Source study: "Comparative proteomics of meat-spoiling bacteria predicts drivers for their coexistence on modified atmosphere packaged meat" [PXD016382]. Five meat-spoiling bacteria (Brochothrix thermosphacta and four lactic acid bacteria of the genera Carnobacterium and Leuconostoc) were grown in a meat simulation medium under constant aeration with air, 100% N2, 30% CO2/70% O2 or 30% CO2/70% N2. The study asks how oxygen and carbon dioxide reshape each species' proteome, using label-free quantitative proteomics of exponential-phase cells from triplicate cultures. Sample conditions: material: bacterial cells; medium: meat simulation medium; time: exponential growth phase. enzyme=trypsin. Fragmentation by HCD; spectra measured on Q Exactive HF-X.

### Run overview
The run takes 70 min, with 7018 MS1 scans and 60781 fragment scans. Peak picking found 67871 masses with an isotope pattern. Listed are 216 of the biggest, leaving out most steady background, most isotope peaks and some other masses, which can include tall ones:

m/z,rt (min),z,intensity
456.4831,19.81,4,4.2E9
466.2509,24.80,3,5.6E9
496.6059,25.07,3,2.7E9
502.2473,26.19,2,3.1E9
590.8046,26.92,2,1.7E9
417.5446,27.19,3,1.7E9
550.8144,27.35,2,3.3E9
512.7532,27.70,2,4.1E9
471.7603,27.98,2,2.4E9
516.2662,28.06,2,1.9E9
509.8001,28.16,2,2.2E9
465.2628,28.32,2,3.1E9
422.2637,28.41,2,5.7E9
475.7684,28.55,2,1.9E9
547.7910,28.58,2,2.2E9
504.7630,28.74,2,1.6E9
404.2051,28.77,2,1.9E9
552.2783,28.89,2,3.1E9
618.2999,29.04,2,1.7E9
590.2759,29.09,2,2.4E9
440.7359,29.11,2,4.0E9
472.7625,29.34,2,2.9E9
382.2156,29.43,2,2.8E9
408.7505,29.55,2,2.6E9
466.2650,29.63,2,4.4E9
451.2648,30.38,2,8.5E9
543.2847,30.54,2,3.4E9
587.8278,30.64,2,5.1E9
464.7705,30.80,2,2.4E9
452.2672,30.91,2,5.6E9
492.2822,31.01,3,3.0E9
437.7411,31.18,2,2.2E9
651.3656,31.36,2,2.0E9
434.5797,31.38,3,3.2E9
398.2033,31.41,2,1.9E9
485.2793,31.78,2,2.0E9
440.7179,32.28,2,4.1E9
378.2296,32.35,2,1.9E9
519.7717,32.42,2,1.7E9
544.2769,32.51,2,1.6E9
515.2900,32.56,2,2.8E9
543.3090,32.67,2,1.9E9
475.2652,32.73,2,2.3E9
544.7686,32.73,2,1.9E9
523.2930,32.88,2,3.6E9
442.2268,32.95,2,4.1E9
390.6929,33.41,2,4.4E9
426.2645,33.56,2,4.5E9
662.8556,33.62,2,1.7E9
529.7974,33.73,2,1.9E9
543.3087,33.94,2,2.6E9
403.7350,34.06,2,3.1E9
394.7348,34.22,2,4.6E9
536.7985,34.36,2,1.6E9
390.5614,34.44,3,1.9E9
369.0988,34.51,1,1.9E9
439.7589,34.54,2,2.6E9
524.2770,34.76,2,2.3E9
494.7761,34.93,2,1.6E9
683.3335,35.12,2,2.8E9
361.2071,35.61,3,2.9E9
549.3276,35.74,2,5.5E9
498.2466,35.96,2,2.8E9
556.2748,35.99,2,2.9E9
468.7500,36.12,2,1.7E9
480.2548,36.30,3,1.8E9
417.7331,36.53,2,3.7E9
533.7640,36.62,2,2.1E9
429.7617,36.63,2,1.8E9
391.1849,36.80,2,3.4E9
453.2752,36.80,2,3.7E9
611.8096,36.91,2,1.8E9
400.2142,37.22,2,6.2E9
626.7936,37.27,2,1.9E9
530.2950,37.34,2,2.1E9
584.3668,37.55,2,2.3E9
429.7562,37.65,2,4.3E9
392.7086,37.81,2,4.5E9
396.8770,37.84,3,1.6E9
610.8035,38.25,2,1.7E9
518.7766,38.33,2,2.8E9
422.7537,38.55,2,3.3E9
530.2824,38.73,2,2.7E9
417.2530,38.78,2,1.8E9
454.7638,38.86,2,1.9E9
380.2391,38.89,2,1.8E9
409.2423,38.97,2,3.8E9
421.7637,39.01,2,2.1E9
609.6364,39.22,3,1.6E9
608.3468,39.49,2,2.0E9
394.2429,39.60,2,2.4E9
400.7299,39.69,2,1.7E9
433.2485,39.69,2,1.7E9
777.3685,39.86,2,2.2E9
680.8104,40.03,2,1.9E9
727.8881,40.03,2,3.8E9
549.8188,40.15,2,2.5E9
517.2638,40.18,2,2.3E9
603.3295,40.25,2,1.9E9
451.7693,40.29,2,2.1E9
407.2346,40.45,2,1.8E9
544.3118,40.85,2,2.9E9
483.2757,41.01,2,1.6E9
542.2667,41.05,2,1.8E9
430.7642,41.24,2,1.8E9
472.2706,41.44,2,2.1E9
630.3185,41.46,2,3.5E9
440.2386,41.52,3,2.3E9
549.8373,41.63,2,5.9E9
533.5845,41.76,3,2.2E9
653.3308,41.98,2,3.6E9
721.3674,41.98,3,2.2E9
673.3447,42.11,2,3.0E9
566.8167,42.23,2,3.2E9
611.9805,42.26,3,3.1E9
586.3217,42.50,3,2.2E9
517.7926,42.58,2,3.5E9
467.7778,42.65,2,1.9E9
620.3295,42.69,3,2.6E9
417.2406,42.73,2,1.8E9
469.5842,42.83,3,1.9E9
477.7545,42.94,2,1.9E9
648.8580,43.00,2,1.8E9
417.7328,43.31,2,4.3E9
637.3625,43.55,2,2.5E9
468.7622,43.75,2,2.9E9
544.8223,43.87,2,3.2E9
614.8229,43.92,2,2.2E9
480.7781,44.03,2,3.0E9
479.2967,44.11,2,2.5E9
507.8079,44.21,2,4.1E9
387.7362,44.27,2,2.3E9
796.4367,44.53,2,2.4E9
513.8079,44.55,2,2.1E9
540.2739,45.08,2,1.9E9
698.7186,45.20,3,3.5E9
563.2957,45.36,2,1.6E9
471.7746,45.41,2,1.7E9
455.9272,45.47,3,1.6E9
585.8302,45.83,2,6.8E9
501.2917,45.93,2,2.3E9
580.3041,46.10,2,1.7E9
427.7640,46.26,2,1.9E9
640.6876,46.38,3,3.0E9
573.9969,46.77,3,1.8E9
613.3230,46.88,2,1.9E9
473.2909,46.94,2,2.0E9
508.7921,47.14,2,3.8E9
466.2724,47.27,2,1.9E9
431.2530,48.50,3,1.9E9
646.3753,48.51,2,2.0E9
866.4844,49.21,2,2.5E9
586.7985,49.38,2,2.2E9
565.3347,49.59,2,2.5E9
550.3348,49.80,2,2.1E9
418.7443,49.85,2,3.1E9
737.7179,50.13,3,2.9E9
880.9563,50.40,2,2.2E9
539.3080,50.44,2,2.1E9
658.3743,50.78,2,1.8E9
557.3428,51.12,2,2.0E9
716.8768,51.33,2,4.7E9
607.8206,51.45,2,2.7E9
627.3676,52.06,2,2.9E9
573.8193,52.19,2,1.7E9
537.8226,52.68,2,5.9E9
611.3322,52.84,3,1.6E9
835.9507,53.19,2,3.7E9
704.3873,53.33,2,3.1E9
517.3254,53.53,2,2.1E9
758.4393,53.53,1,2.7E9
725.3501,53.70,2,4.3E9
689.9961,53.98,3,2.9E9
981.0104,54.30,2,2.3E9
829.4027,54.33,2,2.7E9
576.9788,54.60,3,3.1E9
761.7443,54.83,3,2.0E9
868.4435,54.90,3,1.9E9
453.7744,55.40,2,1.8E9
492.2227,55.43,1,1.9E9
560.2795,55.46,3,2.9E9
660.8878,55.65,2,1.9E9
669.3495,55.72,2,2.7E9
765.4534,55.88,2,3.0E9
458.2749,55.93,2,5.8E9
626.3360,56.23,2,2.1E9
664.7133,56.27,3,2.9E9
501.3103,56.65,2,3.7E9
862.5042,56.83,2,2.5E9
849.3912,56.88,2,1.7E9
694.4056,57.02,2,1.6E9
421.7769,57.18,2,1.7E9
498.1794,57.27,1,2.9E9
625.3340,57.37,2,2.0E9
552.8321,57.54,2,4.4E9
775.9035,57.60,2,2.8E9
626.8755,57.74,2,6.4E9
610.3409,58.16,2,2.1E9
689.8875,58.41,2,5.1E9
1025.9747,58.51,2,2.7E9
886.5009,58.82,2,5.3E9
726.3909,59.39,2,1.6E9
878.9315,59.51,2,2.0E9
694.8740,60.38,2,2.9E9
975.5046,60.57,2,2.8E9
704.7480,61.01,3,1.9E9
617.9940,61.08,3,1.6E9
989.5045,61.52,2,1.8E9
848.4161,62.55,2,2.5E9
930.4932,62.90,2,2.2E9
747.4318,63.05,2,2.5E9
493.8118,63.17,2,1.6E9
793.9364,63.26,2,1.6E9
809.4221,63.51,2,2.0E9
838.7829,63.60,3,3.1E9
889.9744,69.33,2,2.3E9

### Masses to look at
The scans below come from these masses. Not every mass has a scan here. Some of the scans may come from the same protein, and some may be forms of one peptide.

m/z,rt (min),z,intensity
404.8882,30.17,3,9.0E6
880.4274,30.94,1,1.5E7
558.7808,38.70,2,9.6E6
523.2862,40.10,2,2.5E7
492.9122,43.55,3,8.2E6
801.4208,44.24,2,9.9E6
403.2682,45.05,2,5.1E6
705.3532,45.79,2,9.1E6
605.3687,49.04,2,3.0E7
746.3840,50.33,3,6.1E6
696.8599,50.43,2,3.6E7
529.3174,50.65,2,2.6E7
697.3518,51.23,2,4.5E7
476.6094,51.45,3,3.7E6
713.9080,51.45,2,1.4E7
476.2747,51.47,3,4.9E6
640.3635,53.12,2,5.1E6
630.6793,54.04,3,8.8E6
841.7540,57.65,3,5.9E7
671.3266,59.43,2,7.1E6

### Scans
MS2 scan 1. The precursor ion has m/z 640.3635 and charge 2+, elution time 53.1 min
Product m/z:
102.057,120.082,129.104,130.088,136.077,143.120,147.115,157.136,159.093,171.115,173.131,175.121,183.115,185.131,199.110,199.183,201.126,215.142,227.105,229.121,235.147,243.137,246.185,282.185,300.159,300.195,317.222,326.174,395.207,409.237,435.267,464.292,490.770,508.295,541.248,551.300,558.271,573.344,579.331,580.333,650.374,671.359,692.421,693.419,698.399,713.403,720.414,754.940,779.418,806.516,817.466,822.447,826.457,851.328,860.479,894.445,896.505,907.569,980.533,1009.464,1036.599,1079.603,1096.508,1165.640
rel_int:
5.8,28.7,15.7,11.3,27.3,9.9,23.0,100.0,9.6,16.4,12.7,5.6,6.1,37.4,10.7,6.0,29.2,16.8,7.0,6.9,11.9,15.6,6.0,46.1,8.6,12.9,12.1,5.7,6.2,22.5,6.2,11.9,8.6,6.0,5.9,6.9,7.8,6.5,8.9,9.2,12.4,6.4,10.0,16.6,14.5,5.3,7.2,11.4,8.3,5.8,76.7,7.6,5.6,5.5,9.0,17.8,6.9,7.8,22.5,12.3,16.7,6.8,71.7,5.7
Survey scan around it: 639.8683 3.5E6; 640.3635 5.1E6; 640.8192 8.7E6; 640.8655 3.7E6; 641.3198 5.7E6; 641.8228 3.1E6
Leading candidate: IEETILAIGYR as its M+2 isotope
Posterior probability: 70%
Alternatives: something unlisted (confidence 30%)
From: LacI family DNA-binding transcriptional regulator (KII88_04625, A0AB35FZ82), if the peptide is right
Labelled peaks:
136.08  imm(Y)
215.14  a_2+
693.42  y_6+ M+1
243.14  b_2+
692.42  y_6+
580.33  y_5+ M+1
579.33  y_5+
395.21  y_3+
508.30  y_4+
102.06  imm(E)
175.12  y_1+

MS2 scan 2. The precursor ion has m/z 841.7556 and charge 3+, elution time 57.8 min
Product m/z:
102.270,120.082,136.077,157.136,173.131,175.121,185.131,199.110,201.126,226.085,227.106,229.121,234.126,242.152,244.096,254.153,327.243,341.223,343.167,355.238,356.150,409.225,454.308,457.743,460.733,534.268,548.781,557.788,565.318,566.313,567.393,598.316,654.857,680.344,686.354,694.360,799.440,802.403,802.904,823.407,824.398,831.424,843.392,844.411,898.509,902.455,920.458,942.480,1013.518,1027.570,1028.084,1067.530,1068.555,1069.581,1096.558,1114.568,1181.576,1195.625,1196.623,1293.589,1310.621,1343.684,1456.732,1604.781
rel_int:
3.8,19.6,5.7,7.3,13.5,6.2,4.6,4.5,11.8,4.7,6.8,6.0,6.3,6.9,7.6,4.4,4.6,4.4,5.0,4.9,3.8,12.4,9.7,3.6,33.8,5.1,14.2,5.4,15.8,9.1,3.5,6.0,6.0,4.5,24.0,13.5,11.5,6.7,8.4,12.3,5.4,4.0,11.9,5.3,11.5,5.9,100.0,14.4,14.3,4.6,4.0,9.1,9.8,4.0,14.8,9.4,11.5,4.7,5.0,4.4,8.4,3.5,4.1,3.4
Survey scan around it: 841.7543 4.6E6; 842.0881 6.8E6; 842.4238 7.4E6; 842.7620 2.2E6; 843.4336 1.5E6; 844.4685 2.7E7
Leading candidate: TVDLHNYVATVENFPEEGVSFR
Posterior probability: 99%
From: Adenine phosphoribosyltransferase (apt, A0ABM9V232)
Labelled peaks:
920.46  y_8+
460.73  y_8++
120.08  imm(F)
565.32  y_5+
1096.56  b_10-H2O+
942.48  b_8+
1013.52  b_9+
548.78  b_10-H2O++
694.36  y_6+
173.13  a_2+
409.23  y_3+
823.41  y_7+
201.13  b_2+
1181.58  y_10+
1114.57  b_10+
1067.53  y_9+
1310.62  y_11+
802.90  b_14++ M+1
244.10  EN internal
227.11  PE internal
802.40  b_14++
175.12  y_1+
229.12  DL internal
598.32  b_11-H2O++
902.46  y_8-H2O+
136.08  imm(Y)
557.79  b_10++
534.27  y_9++
1196.62  b_11-H2O+ M+1
343.17  VEN internal
1195.63  b_11-H2O+
226.09  EN-H2O internal
199.11  PE-CO internal
680.34  b_6+
1293.59  y_11-NH3+
1456.73  b_13+
356.15  PEE internal

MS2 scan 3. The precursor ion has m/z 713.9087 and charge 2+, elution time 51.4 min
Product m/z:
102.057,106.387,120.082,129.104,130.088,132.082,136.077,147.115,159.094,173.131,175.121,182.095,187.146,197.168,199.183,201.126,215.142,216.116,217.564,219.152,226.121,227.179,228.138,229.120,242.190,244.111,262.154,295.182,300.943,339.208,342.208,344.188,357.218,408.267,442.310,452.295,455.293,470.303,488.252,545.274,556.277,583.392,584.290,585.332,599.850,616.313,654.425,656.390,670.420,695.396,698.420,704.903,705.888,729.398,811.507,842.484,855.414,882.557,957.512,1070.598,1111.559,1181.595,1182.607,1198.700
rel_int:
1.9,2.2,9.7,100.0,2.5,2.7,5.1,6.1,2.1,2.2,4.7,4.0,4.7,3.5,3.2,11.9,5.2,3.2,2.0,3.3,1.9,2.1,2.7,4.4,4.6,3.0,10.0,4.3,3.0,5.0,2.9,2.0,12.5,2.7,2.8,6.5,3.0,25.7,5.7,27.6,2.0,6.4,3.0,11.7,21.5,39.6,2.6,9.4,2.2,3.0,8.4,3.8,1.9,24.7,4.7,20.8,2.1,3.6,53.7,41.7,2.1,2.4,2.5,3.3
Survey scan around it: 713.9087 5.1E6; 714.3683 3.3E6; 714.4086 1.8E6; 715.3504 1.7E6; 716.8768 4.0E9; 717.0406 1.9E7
Leading candidate: DLKIDLIAGPESR
Posterior probability: 99%
From: Adenine phosphoribosyltransferase (apt, A0ABM9V232)
Labelled peaks:
957.51  y_9+
1070.60  y_10+
616.31  y_6+
545.27  y_5+
470.30  b_4+
729.40  y_7+
599.85  y_11++
842.48  y_8+
357.22  b_3+
201.13  a_2+
585.33  b_5+
262.15  y_2+
656.39  y_12++
698.42  b_6+
452.30  b_4-H2O+
488.25  y_4+
339.21  b_3-H2O+
175.12  y_1+
811.51  b_7+
242.19  LK internal
229.12  b_2+
704.90  prec-H2O++
1198.70  y_11+
199.18  LI-CO internal
455.29  IDLI internal
342.21  IDL internal
442.31  a_4+
670.42  a_6+
227.18  LI internal
226.12  AGP internal
102.06  imm(E)

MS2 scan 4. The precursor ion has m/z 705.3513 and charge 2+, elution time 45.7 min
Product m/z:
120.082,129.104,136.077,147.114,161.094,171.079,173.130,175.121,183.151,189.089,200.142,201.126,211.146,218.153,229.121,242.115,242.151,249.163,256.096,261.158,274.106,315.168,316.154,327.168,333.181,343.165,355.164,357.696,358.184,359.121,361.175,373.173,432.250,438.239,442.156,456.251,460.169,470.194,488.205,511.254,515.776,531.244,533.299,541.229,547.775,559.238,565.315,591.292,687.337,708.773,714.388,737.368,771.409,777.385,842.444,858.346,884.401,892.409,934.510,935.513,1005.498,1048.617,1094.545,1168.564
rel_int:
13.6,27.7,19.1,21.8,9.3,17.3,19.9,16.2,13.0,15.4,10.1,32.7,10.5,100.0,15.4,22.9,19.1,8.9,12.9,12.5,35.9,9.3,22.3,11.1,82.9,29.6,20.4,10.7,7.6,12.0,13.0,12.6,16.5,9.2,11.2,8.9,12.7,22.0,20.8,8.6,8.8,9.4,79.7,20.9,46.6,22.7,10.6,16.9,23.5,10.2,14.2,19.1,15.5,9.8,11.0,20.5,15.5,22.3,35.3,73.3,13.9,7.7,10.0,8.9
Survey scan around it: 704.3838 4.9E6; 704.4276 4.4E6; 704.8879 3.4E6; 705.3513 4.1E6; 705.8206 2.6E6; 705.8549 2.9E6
Leading candidate: DLSPLM[Oxidation]GN[Deamidated]GVAYR
Posterior probability: 95%
From: Adenine phosphoribosyltransferase (apt, A0ABM9V232)
Labelled peaks:
547.78  y_10++
201.13  a_2+
316.15  b_3+
136.08  imm(Y)
737.37  y_7+
591.29  y_11++
175.12  y_1+
884.40  y_8+
229.12  b_2+
565.32  y_5+
1094.55  y_10+
515.78  y_10-CH4SO++

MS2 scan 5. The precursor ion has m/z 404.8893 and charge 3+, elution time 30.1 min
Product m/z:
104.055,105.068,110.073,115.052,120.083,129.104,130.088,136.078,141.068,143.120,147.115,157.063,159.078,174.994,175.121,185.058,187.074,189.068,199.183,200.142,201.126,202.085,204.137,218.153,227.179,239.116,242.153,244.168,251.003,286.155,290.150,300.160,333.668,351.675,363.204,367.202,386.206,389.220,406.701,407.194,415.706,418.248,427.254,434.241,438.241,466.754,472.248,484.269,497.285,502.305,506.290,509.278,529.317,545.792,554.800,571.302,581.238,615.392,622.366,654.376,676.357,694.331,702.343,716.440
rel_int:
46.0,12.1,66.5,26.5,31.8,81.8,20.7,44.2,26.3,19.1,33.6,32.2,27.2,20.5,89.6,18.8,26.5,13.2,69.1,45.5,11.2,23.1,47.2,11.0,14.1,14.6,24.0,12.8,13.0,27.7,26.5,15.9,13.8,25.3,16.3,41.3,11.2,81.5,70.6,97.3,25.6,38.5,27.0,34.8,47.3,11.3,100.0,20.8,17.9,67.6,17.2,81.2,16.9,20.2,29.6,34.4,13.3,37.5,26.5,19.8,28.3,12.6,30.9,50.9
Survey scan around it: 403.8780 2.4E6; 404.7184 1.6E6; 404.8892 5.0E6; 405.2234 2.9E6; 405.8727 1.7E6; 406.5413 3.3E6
Leading candidate: SNGTHTIIVDR
Posterior probability: 99%
From: LacI family DNA-binding transcriptional regulator (KII88_04625, A0AB35FZ82)
Labelled peaks:
175.12  y_1+
389.22  y_3+
502.31  y_4+
110.07  imm(H)
716.44  y_6+
418.25  y_7-H2O++
615.39  y_5+
554.80  y_10-NH3++
427.25  y_7++
290.15  y_2+
202.09  b_2+
185.06  b_2-NH3+
497.29  y_9-H2O++
506.29  y_9++
581.24  b_6-NH3+
694.33  b_7-NH3+

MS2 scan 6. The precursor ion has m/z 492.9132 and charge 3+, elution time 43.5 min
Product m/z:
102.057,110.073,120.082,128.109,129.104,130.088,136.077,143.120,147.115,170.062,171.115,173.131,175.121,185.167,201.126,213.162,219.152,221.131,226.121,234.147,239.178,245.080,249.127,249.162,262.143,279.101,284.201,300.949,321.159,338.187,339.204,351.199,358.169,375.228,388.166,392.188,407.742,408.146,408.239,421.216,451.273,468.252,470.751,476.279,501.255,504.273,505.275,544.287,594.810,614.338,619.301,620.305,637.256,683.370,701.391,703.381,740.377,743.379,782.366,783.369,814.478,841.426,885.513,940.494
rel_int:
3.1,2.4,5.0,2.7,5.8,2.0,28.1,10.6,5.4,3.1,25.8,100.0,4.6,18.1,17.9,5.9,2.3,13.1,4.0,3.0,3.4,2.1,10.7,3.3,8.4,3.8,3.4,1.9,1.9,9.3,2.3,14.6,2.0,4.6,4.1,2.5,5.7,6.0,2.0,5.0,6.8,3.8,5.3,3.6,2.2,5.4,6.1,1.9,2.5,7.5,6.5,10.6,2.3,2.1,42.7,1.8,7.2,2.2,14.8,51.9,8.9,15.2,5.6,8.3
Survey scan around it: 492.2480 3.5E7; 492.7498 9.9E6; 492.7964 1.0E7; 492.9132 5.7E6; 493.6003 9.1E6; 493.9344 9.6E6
Leading candidate: YSHIMTEYIYR as its M+1 isotope
Posterior probability: 90%
From: LacI family DNA-binding transcriptional regulator (KII88_04625, A0AB35FZ82)
Labelled peaks:
136.08  imm(Y)
338.19  y_2+
614.34  y_4+
451.27  y_3+
175.12  y_1+
388.17  b_3+
102.06  imm(E)
110.07  imm(H)
743.38  y_5+
501.26  b_4+
358.17  b_6-H2O++
321.16  y_2-NH3+

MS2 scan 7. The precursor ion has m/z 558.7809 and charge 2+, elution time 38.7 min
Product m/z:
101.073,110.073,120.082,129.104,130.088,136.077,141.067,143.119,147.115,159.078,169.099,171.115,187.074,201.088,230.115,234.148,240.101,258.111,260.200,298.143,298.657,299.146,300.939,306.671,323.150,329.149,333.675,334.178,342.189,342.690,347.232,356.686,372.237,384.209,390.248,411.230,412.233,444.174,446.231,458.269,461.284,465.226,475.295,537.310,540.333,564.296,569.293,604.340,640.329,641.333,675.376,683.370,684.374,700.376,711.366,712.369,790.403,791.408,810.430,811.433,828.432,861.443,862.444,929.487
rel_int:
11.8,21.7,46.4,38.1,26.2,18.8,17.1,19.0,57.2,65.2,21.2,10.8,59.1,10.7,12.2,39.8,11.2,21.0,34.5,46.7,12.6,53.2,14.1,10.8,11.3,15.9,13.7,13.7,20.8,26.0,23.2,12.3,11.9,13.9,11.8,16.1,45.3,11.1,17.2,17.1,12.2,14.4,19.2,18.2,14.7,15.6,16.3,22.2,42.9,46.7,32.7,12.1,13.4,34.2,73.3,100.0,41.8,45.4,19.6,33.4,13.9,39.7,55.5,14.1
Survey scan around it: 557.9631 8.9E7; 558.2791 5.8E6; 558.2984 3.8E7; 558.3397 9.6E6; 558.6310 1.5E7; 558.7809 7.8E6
Leading candidate: DATQYNYLK as its M+1 isotope
Posterior probability: 99%
From: LacI family DNA-binding transcriptional regulator (KII88_04625, A0AB35FZ82)
Labelled peaks:
159.08  a_2+
187.07  b_2+
147.12  y_1+
129.10  y_1-H2O+
260.20  y_2+
700.38  y_5+
130.09  y_1-NH3+
136.08  imm(Y)
537.31  y_4+
929.49  y_7+
828.43  y_6+
101.07  imm(Q)

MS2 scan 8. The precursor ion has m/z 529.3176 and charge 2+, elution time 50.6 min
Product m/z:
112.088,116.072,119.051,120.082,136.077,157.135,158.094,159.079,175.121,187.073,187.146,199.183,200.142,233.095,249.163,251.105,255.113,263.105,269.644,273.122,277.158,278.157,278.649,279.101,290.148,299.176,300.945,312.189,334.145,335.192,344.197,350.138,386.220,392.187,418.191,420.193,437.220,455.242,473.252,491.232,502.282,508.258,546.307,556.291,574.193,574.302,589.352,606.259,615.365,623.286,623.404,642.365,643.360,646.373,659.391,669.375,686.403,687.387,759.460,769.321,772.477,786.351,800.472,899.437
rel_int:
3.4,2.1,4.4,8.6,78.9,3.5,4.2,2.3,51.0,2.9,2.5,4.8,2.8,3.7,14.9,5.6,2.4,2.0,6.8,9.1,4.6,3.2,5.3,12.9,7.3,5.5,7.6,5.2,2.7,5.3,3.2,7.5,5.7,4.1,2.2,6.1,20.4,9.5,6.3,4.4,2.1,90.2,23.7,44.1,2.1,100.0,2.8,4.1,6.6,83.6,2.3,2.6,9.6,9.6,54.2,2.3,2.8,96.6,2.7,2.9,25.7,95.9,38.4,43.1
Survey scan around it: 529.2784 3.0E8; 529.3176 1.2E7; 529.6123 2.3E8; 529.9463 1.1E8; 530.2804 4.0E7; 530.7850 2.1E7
Leading candidate: ALNIGFVPAR
Posterior probability: 35%
Alternatives: something unlisted (confidence 65%)
From: Adenine phosphoribosyltransferase (apt, A0ABM9V232), if the peptide is right
Labelled peaks:
175.12  y_1+
646.37  y_6+
120.08  imm(F)
299.18  b_3+
158.09  y_1-NH3+
157.14  a_2+
112.09  imm(R-NH3)
589.35  y_5+
759.46  y_7+

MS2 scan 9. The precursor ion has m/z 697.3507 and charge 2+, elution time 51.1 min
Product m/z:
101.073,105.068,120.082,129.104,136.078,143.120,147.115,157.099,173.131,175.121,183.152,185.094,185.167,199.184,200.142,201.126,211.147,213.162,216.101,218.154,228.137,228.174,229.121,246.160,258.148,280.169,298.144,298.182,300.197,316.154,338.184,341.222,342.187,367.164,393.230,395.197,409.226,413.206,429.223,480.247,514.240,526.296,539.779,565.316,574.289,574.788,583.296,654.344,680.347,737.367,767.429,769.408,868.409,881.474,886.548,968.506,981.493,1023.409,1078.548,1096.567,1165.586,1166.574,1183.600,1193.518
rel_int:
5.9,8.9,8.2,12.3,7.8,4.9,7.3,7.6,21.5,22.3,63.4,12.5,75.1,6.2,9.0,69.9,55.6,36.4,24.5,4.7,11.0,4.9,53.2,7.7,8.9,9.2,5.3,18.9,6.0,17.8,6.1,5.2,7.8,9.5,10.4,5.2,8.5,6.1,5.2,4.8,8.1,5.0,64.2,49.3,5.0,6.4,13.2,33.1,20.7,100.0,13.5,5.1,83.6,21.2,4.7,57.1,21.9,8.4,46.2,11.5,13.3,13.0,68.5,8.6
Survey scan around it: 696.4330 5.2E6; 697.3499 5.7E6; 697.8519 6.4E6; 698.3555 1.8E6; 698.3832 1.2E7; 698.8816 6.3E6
Against scan 4, the neutral mass is about 16.00 Da lighter. The peaks in common include scan 4's b_2+, b_3+, y_1+, y_5+ and y_7+. Moved by the same mass, divided by the ion's charge: that scan's y_8+ to 868.41, y_10+ to 1078.55, y_10++ to 539.78, y_11++ to 583.30.
Leading candidate: DLSPLMGN[Deamidated]GVAYR
Posterior probability: 99%
From: Adenine phosphoribosyltransferase (apt, A0ABM9V232)
Labelled peaks:
737.37  y_7+
868.41  y_8+
201.13  a_2+
539.78  y_10++
183.15  PL-CO internal
211.15  PL internal
229.12  b_2+
565.32  y_5+
1078.55  y_10+
175.12  y_1+
981.49  y_9+
680.35  y_6+
298.18  LSP internal
316.15  b_3+
1165.59  y_11+
583.30  y_11++
185.09  SP internal
129.10  GV-CO internal
228.14  GVA internal
280.17  LSP-H2O internal
409.23  y_3+
514.24  PLMGN[Deamidated] internal
136.08  imm(Y)
342.19  PLM internal
157.10  GV internal
574.79  y_11-H2O++ M+1
338.18  y_2+
413.21  b_4+
298.14  b_3-H2O+
429.22  SPLM internal
395.20  b_4-H2O+
574.29  y_11-H2O++
526.30  b_5+

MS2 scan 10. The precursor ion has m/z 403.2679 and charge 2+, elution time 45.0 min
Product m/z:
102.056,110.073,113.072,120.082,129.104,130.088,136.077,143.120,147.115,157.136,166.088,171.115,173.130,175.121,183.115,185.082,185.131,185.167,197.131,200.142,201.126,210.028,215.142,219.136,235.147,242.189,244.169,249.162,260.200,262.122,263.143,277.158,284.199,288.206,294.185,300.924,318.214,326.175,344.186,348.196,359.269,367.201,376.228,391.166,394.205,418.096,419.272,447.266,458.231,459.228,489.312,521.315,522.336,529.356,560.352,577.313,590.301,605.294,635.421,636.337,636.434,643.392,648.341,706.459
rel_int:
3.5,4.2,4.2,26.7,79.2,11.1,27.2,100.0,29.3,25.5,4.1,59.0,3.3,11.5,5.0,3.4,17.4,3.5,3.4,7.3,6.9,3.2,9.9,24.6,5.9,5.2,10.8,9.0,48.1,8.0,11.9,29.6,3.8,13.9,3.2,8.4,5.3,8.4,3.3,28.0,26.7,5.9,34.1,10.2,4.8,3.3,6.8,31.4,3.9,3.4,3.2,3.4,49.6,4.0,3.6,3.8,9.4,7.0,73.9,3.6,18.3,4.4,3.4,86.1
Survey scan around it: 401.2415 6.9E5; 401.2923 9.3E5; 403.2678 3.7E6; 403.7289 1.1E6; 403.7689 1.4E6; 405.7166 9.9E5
Leading candidate: VAIYVIK
Posterior probability: 99%
From: LacI family DNA-binding transcriptional regulator (KII88_04625, A0AB35FZ82)
Labelled peaks:
143.12  a_2+
706.46  y_6+
129.10  y_1-H2O+
635.42  y_5+
171.12  b_2+
522.34  y_4+
260.20  y_2+
376.23  IYV internal
447.27  b_4+
277.16  IY internal
147.12  y_1+
348.20  AIY internal
136.08  imm(Y)
359.27  y_3+
157.14  AI-CO internal
185.13  AI internal
263.14  YV internal
130.09  y_1-NH3+
249.16  IY-CO internal
419.27  a_4+
235.15  YV-CO internal
318.21  y_5++
242.19  y_2-H2O+
284.20  b_3+
489.31  IYVI internal

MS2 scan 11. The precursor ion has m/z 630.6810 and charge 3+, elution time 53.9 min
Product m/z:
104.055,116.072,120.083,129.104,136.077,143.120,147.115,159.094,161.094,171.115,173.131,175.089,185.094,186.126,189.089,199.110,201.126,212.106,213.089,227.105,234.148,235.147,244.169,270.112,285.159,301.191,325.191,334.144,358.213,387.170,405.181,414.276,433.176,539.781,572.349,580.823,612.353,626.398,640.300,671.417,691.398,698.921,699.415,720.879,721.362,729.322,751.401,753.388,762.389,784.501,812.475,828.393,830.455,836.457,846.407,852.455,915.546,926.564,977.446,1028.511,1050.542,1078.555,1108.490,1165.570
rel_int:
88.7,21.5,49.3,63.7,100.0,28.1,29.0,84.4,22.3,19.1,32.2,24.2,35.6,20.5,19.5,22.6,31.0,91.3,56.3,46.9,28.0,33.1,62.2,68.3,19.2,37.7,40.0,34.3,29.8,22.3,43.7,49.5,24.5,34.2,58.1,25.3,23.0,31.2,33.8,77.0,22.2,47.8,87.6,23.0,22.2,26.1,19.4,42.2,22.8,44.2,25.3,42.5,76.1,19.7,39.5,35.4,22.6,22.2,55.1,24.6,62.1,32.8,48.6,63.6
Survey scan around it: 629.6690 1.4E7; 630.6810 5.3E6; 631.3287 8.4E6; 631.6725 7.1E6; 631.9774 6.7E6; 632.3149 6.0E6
Leading candidate: SIKPSIWPEVLTDNYK
Posterior probability: 90%
From: LacI family DNA-binding transcriptional regulator (KII88_04625, A0AB35FZ82)
Labelled peaks:
136.08  imm(Y)
159.09  imm(W)
129.10  y_1-H2O+
753.39  y_6+
852.46  y_7+
539.78  y_9++
640.30  y_5+
1078.56  y_9+
173.13  a_2+
626.40  b_6+
201.13  b_2+
147.12  y_1+
812.48  b_7+
836.46  y_14-H2O++
Probable co-eluting peptide: DRTGLTDSMMIVTINPK, charge 3, m/z 631.33; its peaks: y_2+ 244.17, y_3+ 358.21, y_5+ 572.35, y_6+ 671.42, y_7+ 784.50, b_8+ 846.41, y_8+ 915.55, b_9+ 977.45, b_10+ 1108.49

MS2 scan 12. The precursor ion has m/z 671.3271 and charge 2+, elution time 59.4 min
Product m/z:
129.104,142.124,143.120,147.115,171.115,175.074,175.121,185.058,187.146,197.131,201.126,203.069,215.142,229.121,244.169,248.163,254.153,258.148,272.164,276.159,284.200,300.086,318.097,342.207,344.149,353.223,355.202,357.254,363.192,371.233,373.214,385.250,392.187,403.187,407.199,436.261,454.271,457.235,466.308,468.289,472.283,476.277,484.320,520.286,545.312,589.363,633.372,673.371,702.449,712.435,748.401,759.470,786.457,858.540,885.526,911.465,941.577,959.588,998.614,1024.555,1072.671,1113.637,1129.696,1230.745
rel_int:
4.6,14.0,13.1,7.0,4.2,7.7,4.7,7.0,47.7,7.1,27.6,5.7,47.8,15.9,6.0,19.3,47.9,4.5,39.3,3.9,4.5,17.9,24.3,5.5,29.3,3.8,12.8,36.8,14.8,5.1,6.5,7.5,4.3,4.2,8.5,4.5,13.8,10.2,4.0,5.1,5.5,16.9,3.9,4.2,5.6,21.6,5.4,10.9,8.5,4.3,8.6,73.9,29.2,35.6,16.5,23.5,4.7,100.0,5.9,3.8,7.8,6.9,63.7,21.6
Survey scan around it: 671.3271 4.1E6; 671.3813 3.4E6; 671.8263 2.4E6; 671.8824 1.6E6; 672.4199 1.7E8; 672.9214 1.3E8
Leading candidate: DSDIYDLLMEK
Posterior probability: 90%
From: LacI family DNA-binding transcriptional regulator (KII88_04625, A0AB35FZ82)
Labelled peaks:
318.10  b_3+
911.47  y_7+
300.09  b_3-H2O+
748.40  y_6+
407.20  y_3+
175.07  a_2+
147.12  y_1+
185.06  b_2-H2O+
203.07  b_2+
633.37  y_5+
129.10  y_1-H2O+
258.15  y_2-H2O+
520.29  y_4+
276.16  y_2+
1024.56  y_8+
Probable co-eluting peptide: DLDLVLQQIER, charge 2, m/z 671.38; its peaks: y_1+ 175.12, b_2+ 229.12, b_3+ 344.15, b_4+ 457.24, y_4+ 545.31, y_5+ 673.37, y_6+ 786.46, y_7+ 885.53, y_8+ 998.61, y_9+ 1113.64

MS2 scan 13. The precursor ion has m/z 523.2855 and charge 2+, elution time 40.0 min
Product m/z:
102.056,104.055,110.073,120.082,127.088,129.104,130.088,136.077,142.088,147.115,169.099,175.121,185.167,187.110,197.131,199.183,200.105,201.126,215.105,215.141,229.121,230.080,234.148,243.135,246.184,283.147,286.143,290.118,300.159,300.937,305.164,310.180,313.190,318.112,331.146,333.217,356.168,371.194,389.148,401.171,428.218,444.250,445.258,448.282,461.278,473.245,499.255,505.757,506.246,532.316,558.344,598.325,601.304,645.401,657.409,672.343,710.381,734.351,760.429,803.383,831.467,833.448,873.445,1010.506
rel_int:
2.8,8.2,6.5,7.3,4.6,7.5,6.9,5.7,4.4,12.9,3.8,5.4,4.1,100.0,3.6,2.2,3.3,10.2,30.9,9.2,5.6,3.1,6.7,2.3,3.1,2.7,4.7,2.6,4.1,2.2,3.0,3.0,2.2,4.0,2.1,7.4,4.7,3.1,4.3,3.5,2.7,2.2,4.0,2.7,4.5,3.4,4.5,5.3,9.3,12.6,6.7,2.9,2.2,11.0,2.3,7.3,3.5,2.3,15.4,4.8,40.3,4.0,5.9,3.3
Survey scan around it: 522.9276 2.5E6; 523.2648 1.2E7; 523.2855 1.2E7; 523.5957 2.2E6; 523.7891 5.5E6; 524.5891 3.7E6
Leading candidate: DVADLAQVSK
Posterior probability: 99%
From: LacI family DNA-binding transcriptional regulator (KII88_04625, A0AB35FZ82)
Labelled peaks:
187.11  a_2+
831.47  y_8+
215.11  b_2+
760.43  y_7+
147.12  y_1+
532.32  y_5+
645.40  y_6+
129.10  y_1-H2O+
333.22  y_3+
130.09  y_1-NH3+
234.15  y_2+
286.14  b_3+
461.28  y_4+
300.16  ADL internal
401.17  b_4+
200.11  AQ internal
428.22  DLAQ internal
313.19  LAQ internal
444.25  y_4-NH3+
Probable co-eluting peptide: VENDVHYFDTTVK, charge 3, m/z 522.93; its peaks: b_2+ 229.12, y_2+ 246.18, y_4+ 448.28, y_6+ 710.38, y_7+ 873.45, y_8+ 1010.51

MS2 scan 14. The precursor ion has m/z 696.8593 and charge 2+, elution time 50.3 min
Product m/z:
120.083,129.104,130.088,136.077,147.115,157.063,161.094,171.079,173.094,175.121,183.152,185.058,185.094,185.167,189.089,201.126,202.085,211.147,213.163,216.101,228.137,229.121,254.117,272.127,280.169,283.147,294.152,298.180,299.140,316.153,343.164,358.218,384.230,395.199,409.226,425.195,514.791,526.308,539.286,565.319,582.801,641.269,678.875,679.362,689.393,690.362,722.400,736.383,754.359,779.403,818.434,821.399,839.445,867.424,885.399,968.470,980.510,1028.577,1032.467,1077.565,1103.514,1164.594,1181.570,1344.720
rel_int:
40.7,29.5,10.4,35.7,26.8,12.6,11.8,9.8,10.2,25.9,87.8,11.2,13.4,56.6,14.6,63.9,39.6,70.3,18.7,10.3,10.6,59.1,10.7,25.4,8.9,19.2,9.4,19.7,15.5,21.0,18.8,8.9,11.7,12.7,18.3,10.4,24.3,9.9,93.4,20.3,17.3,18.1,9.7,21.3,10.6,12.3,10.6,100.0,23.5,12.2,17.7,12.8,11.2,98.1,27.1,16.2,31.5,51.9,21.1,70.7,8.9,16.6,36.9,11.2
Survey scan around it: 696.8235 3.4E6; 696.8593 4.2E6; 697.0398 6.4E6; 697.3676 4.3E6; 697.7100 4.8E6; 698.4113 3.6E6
Against scan 9, this peptide measures about 0.98 Da lighter. The peaks in common include that scan's b_2+, b_3+, y_1+, y_3+ and y_5+. Shifted by that mass: that scan's y_6+ to 679.36, y_7+ to 736.38, y_8+ to 867.42, y_9+ to 980.51, y_10+ to 1077.57.
Leading candidate: DLSPLMGNGVAYR
Posterior probability: 99%
From: Adenine phosphoribosyltransferase (apt, A0ABM9V232)
Labelled peaks:
736.38  y_7+
867.42  y_8+
539.29  y_10++
183.15  PL-CO internal
1077.57  y_10+
211.15  PL internal
201.13  a_2+
229.12  b_2+
136.08  imm(Y)
980.51  y_9+
175.12  y_1+
679.36  y_6+
316.15  b_3+
565.32  y_5+
298.18  LSP internal
409.23  y_3+
582.80  y_11++
1164.59  y_11+
185.09  SP internal
395.20  b_4-H2O+
228.14  GVA internal
280.17  LSP-H2O internal

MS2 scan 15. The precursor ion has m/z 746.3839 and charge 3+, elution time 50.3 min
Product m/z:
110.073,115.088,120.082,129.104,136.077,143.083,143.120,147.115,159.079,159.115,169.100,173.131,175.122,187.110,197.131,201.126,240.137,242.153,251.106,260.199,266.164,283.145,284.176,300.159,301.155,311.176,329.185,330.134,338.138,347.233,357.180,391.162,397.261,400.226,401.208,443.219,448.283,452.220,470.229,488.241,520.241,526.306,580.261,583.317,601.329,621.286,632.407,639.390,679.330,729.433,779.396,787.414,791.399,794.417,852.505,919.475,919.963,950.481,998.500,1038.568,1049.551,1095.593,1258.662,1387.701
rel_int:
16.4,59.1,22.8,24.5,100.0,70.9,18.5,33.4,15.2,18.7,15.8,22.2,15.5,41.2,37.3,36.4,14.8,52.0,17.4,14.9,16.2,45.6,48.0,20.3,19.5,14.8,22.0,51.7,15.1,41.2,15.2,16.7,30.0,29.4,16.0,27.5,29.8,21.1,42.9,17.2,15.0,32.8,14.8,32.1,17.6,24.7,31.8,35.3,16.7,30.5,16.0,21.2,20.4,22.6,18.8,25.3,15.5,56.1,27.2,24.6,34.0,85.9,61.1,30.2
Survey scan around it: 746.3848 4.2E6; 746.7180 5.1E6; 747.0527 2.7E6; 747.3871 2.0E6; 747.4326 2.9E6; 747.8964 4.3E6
Leading candidate: AAVSASYSLEYGGENVLEIHK
Posterior probability: 99%
From: Adenine phosphoribosyltransferase (apt, A0ABM9V232)
Labelled peaks:
136.08  imm(Y)
1095.59  y_10+
143.08  b_2+
1258.66  y_11+
115.09  a_2+
242.15  b_3+
284.18  y_2+
187.11  VS internal
201.13  SL internal
639.39  y_5+
147.12  y_1+
526.31  y_4+
1387.70  y_12+
397.26  y_3+
400.23  b_5+
998.50  y_18++
1038.57  y_9+
129.10  y_1-H2O+
794.42  y_14++
173.13  SL-CO internal
329.19  b_4+
852.51  y_7+
159.12  VS-CO internal
251.11  SY internal
110.07  imm(H)
266.16  y_2-H2O+
169.10  VS-H2O internal
159.08  SA internal
338.14  SYS internal
311.18  b_4-H2O+
Probable co-eluting peptide: DVDIVYANIGAEGR, charge 2, m/z 746.39; its peaks: y_1+ 175.12, b_3+ 330.13, b_4+ 443.22, y_8+ 787.41, y_9+ 950.48, y_10+ 1049.55

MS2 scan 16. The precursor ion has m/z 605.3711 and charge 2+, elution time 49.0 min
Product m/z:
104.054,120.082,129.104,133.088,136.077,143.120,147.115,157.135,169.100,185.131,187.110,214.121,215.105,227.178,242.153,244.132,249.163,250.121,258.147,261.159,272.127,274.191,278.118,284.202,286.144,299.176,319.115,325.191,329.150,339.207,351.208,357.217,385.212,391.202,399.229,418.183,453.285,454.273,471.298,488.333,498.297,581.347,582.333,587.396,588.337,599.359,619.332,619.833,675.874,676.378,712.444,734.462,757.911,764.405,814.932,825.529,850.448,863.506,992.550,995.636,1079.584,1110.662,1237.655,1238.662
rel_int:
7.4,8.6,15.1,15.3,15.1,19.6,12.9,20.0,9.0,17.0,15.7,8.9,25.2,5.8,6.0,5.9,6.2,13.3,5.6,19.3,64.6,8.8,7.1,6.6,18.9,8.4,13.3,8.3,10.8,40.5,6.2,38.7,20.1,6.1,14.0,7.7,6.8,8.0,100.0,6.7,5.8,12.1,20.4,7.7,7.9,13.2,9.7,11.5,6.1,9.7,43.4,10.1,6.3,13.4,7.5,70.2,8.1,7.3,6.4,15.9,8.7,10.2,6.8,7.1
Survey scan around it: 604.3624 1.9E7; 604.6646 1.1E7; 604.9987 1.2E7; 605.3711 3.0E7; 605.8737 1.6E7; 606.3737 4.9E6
Leading candidate: VDGIILQPINK
Posterior probability: 99%
From: LacI family DNA-binding transcriptional regulator (KII88_04625, A0AB35FZ82)
Labelled peaks:
471.30  y_4+
825.53  y_7+
272.13  b_3+
712.44  y_6+
339.21  LQP internal
357.22  y_3-NH3+
215.11  b_2+
582.33  y_5-NH3+
385.21  b_4+
261.16  y_2+
286.14  DGI internal
995.64  y_9+
187.11  a_2+
129.10  y_1-H2O+
399.23  DGII internal
599.36  y_5+
147.12  y_1+
1110.66  y_10+
325.19  PIN internal
454.27  y_4-NH3+
453.29  y_4-H2O+
284.20  GII internal
242.15  LQ internal
244.13  a_3+
227.18  II internal
498.30  b_5+

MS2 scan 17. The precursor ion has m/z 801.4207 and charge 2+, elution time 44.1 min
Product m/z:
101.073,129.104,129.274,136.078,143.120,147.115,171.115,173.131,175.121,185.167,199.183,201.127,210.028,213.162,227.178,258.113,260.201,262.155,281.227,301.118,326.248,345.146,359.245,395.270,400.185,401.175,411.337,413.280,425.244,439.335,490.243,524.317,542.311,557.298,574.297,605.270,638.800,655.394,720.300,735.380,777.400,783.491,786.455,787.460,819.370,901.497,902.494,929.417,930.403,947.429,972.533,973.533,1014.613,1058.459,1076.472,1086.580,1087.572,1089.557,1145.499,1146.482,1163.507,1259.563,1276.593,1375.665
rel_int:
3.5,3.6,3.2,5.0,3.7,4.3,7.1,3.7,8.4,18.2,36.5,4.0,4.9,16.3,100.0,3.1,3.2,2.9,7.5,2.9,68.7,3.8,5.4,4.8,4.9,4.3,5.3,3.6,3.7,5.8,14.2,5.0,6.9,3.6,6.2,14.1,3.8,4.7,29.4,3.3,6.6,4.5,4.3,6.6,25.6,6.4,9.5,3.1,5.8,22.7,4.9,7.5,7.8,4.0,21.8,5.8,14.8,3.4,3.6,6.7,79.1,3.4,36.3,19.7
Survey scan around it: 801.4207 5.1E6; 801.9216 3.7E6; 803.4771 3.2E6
Leading candidate: ILVISEQVDDNNSR
Posterior probability: 99%
From: LacI family DNA-binding transcriptional regulator (KII88_04625, A0AB35FZ82)
Labelled peaks:
227.18  b_2+
1163.51  y_10+
326.25  b_3+
199.18  a_2+
1276.59  y_11+
720.30  y_6+
819.37  y_7+
947.43  y_8+
1076.47  y_9+
1375.67  y_12+
185.17  LV-CO internal
213.16  LV internal
490.24  y_4+
605.27  y_5+
175.12  y_1+
1146.48  y_10-NH3+
439.34  b_4+
930.40  y_8-NH3+
411.34  a_4+
1058.46  y_9-H2O+
201.13  IS internal
638.80  y_11++
345.15  SEQ internal
173.13  IS-CO internal
413.28  LVIS internal
1145.50  y_10-H2O+
101.07  imm(Q)
1259.56  y_11-NH3+
258.11  EQ internal
929.42  y_8-H2O+
262.16  y_2+

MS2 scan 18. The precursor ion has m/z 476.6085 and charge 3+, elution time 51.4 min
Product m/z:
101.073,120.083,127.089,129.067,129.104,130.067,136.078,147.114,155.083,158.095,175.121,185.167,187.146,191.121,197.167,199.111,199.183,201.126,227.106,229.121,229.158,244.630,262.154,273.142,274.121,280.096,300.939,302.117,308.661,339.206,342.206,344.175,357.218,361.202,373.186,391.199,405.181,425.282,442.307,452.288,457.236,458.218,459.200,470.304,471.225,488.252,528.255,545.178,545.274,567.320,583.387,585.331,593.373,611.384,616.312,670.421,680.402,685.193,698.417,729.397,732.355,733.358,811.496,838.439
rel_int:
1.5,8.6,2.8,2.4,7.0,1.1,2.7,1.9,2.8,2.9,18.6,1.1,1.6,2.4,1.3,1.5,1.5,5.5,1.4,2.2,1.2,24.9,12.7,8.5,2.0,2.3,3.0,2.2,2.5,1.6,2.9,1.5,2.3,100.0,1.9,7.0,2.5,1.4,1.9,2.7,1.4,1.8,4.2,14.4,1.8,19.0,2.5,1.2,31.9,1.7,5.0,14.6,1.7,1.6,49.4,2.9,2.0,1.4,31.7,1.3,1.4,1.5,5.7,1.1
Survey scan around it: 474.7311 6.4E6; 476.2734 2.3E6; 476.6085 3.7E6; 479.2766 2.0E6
Leading candidate: DLKIDLIAGPESR as its M+1 isotope
Posterior probability: 99%
From: Adenine phosphoribosyltransferase (apt, A0ABM9V232)
Labelled peaks:
616.31  y_6+
545.27  y_5+
698.42  b_6+
244.63  y_4++
488.25  y_4+
175.12  y_1+
585.33  b_5+
470.30  b_4+
262.15  y_2+
273.14  y_5++
391.20  y_3+
811.50  b_7+
201.13  a_2+
670.42  a_6+
158.10  y_1-NH3+
342.21  IDL internal
155.08  GP internal
127.09  GP-CO internal
452.29  b_4-H2O+
308.66  y_6++
129.07  AG internal
357.22  b_3+
229.12  b_2+
680.40  b_6-H2O+
442.31  a_4+
373.19  y_3-H2O+
471.23  y_4-NH3+
567.32  b_5-H2O+
339.21  b_3-H2O+
199.11  PE-CO internal
101.07  AG-CO internal
227.11  PE internal
729.40  y_7+

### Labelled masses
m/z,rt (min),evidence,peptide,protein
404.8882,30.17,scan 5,SNGTHTIIVDR,LacI family DNA-binding transcriptional regulator (A0AB35FZ82)
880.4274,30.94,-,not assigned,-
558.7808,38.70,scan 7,DATQYNYLK as its M+1 isotope,LacI family DNA-binding transcriptional regulator (A0AB35FZ82)
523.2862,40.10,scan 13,DVADLAQVSK,LacI family DNA-binding transcriptional regulator (A0AB35FZ82)
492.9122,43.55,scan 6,YSHIMTEYIYR as its M+1 isotope,LacI family DNA-binding transcriptional regulator (A0AB35FZ82)
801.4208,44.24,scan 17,ILVISEQVDDNNSR,LacI family DNA-binding transcriptional regulator (A0AB35FZ82)
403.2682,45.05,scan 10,VAIYVIK,LacI family DNA-binding transcriptional regulator (A0AB35FZ82)
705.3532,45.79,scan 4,DLSPLM[Oxidation]GN[Deamidated]GVAYR,apt
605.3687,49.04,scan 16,VDGIILQPINK,LacI family DNA-binding transcriptional regulator (A0AB35FZ82)
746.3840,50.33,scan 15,AAVSASYSLEYGGENVLEIHK,apt
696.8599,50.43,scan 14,DLSPLMGNGVAYR,apt
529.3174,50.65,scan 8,ALNIGFVPAR (only a guess),"apt, if the peptide is right"
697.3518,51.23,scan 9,DLSPLMGN[Deamidated]GVAYR,apt
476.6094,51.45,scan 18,DLKIDLIAGPESR as its M+1 isotope,apt
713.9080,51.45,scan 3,DLKIDLIAGPESR,apt
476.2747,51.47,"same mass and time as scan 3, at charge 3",DLKIDLIAGPESR,apt
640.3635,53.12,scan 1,IEETILAIGYR as its M+2 isotope (uncertain),"LacI family DNA-binding transcriptional regulator (A0AB35FZ82), if the peptide is right"
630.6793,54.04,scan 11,SIKPSIWPEVLTDNYK,LacI family DNA-binding transcriptional regulator (A0AB35FZ82)
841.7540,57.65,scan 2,TVDLHNYVATVENFPEEGVSFR,apt
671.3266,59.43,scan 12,DSDIYDLLMEK,LacI family DNA-binding transcriptional regulator (A0AB35FZ82)

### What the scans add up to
- Scans 2, 3, 4, 9, 14, 15 and 18: 4 peptides of Adenine phosphoribosyltransferase (apt, A0ABM9V232). These scans cover residues 2-36, 48-60 and 88-108 of its 176 residues. Scan 8 may belong here too.
- Scans 5, 6, 7, 10, 11, 12, 13, 16 and 17: 9 peptides of LacI family DNA-binding transcriptional regulator (KII88_04625, A0AB35FZ82). These scans cover residues 3-12, 114-171, 177-190, 219-229 and 237-243 of its 327 residues. Scan 1 may belong here too.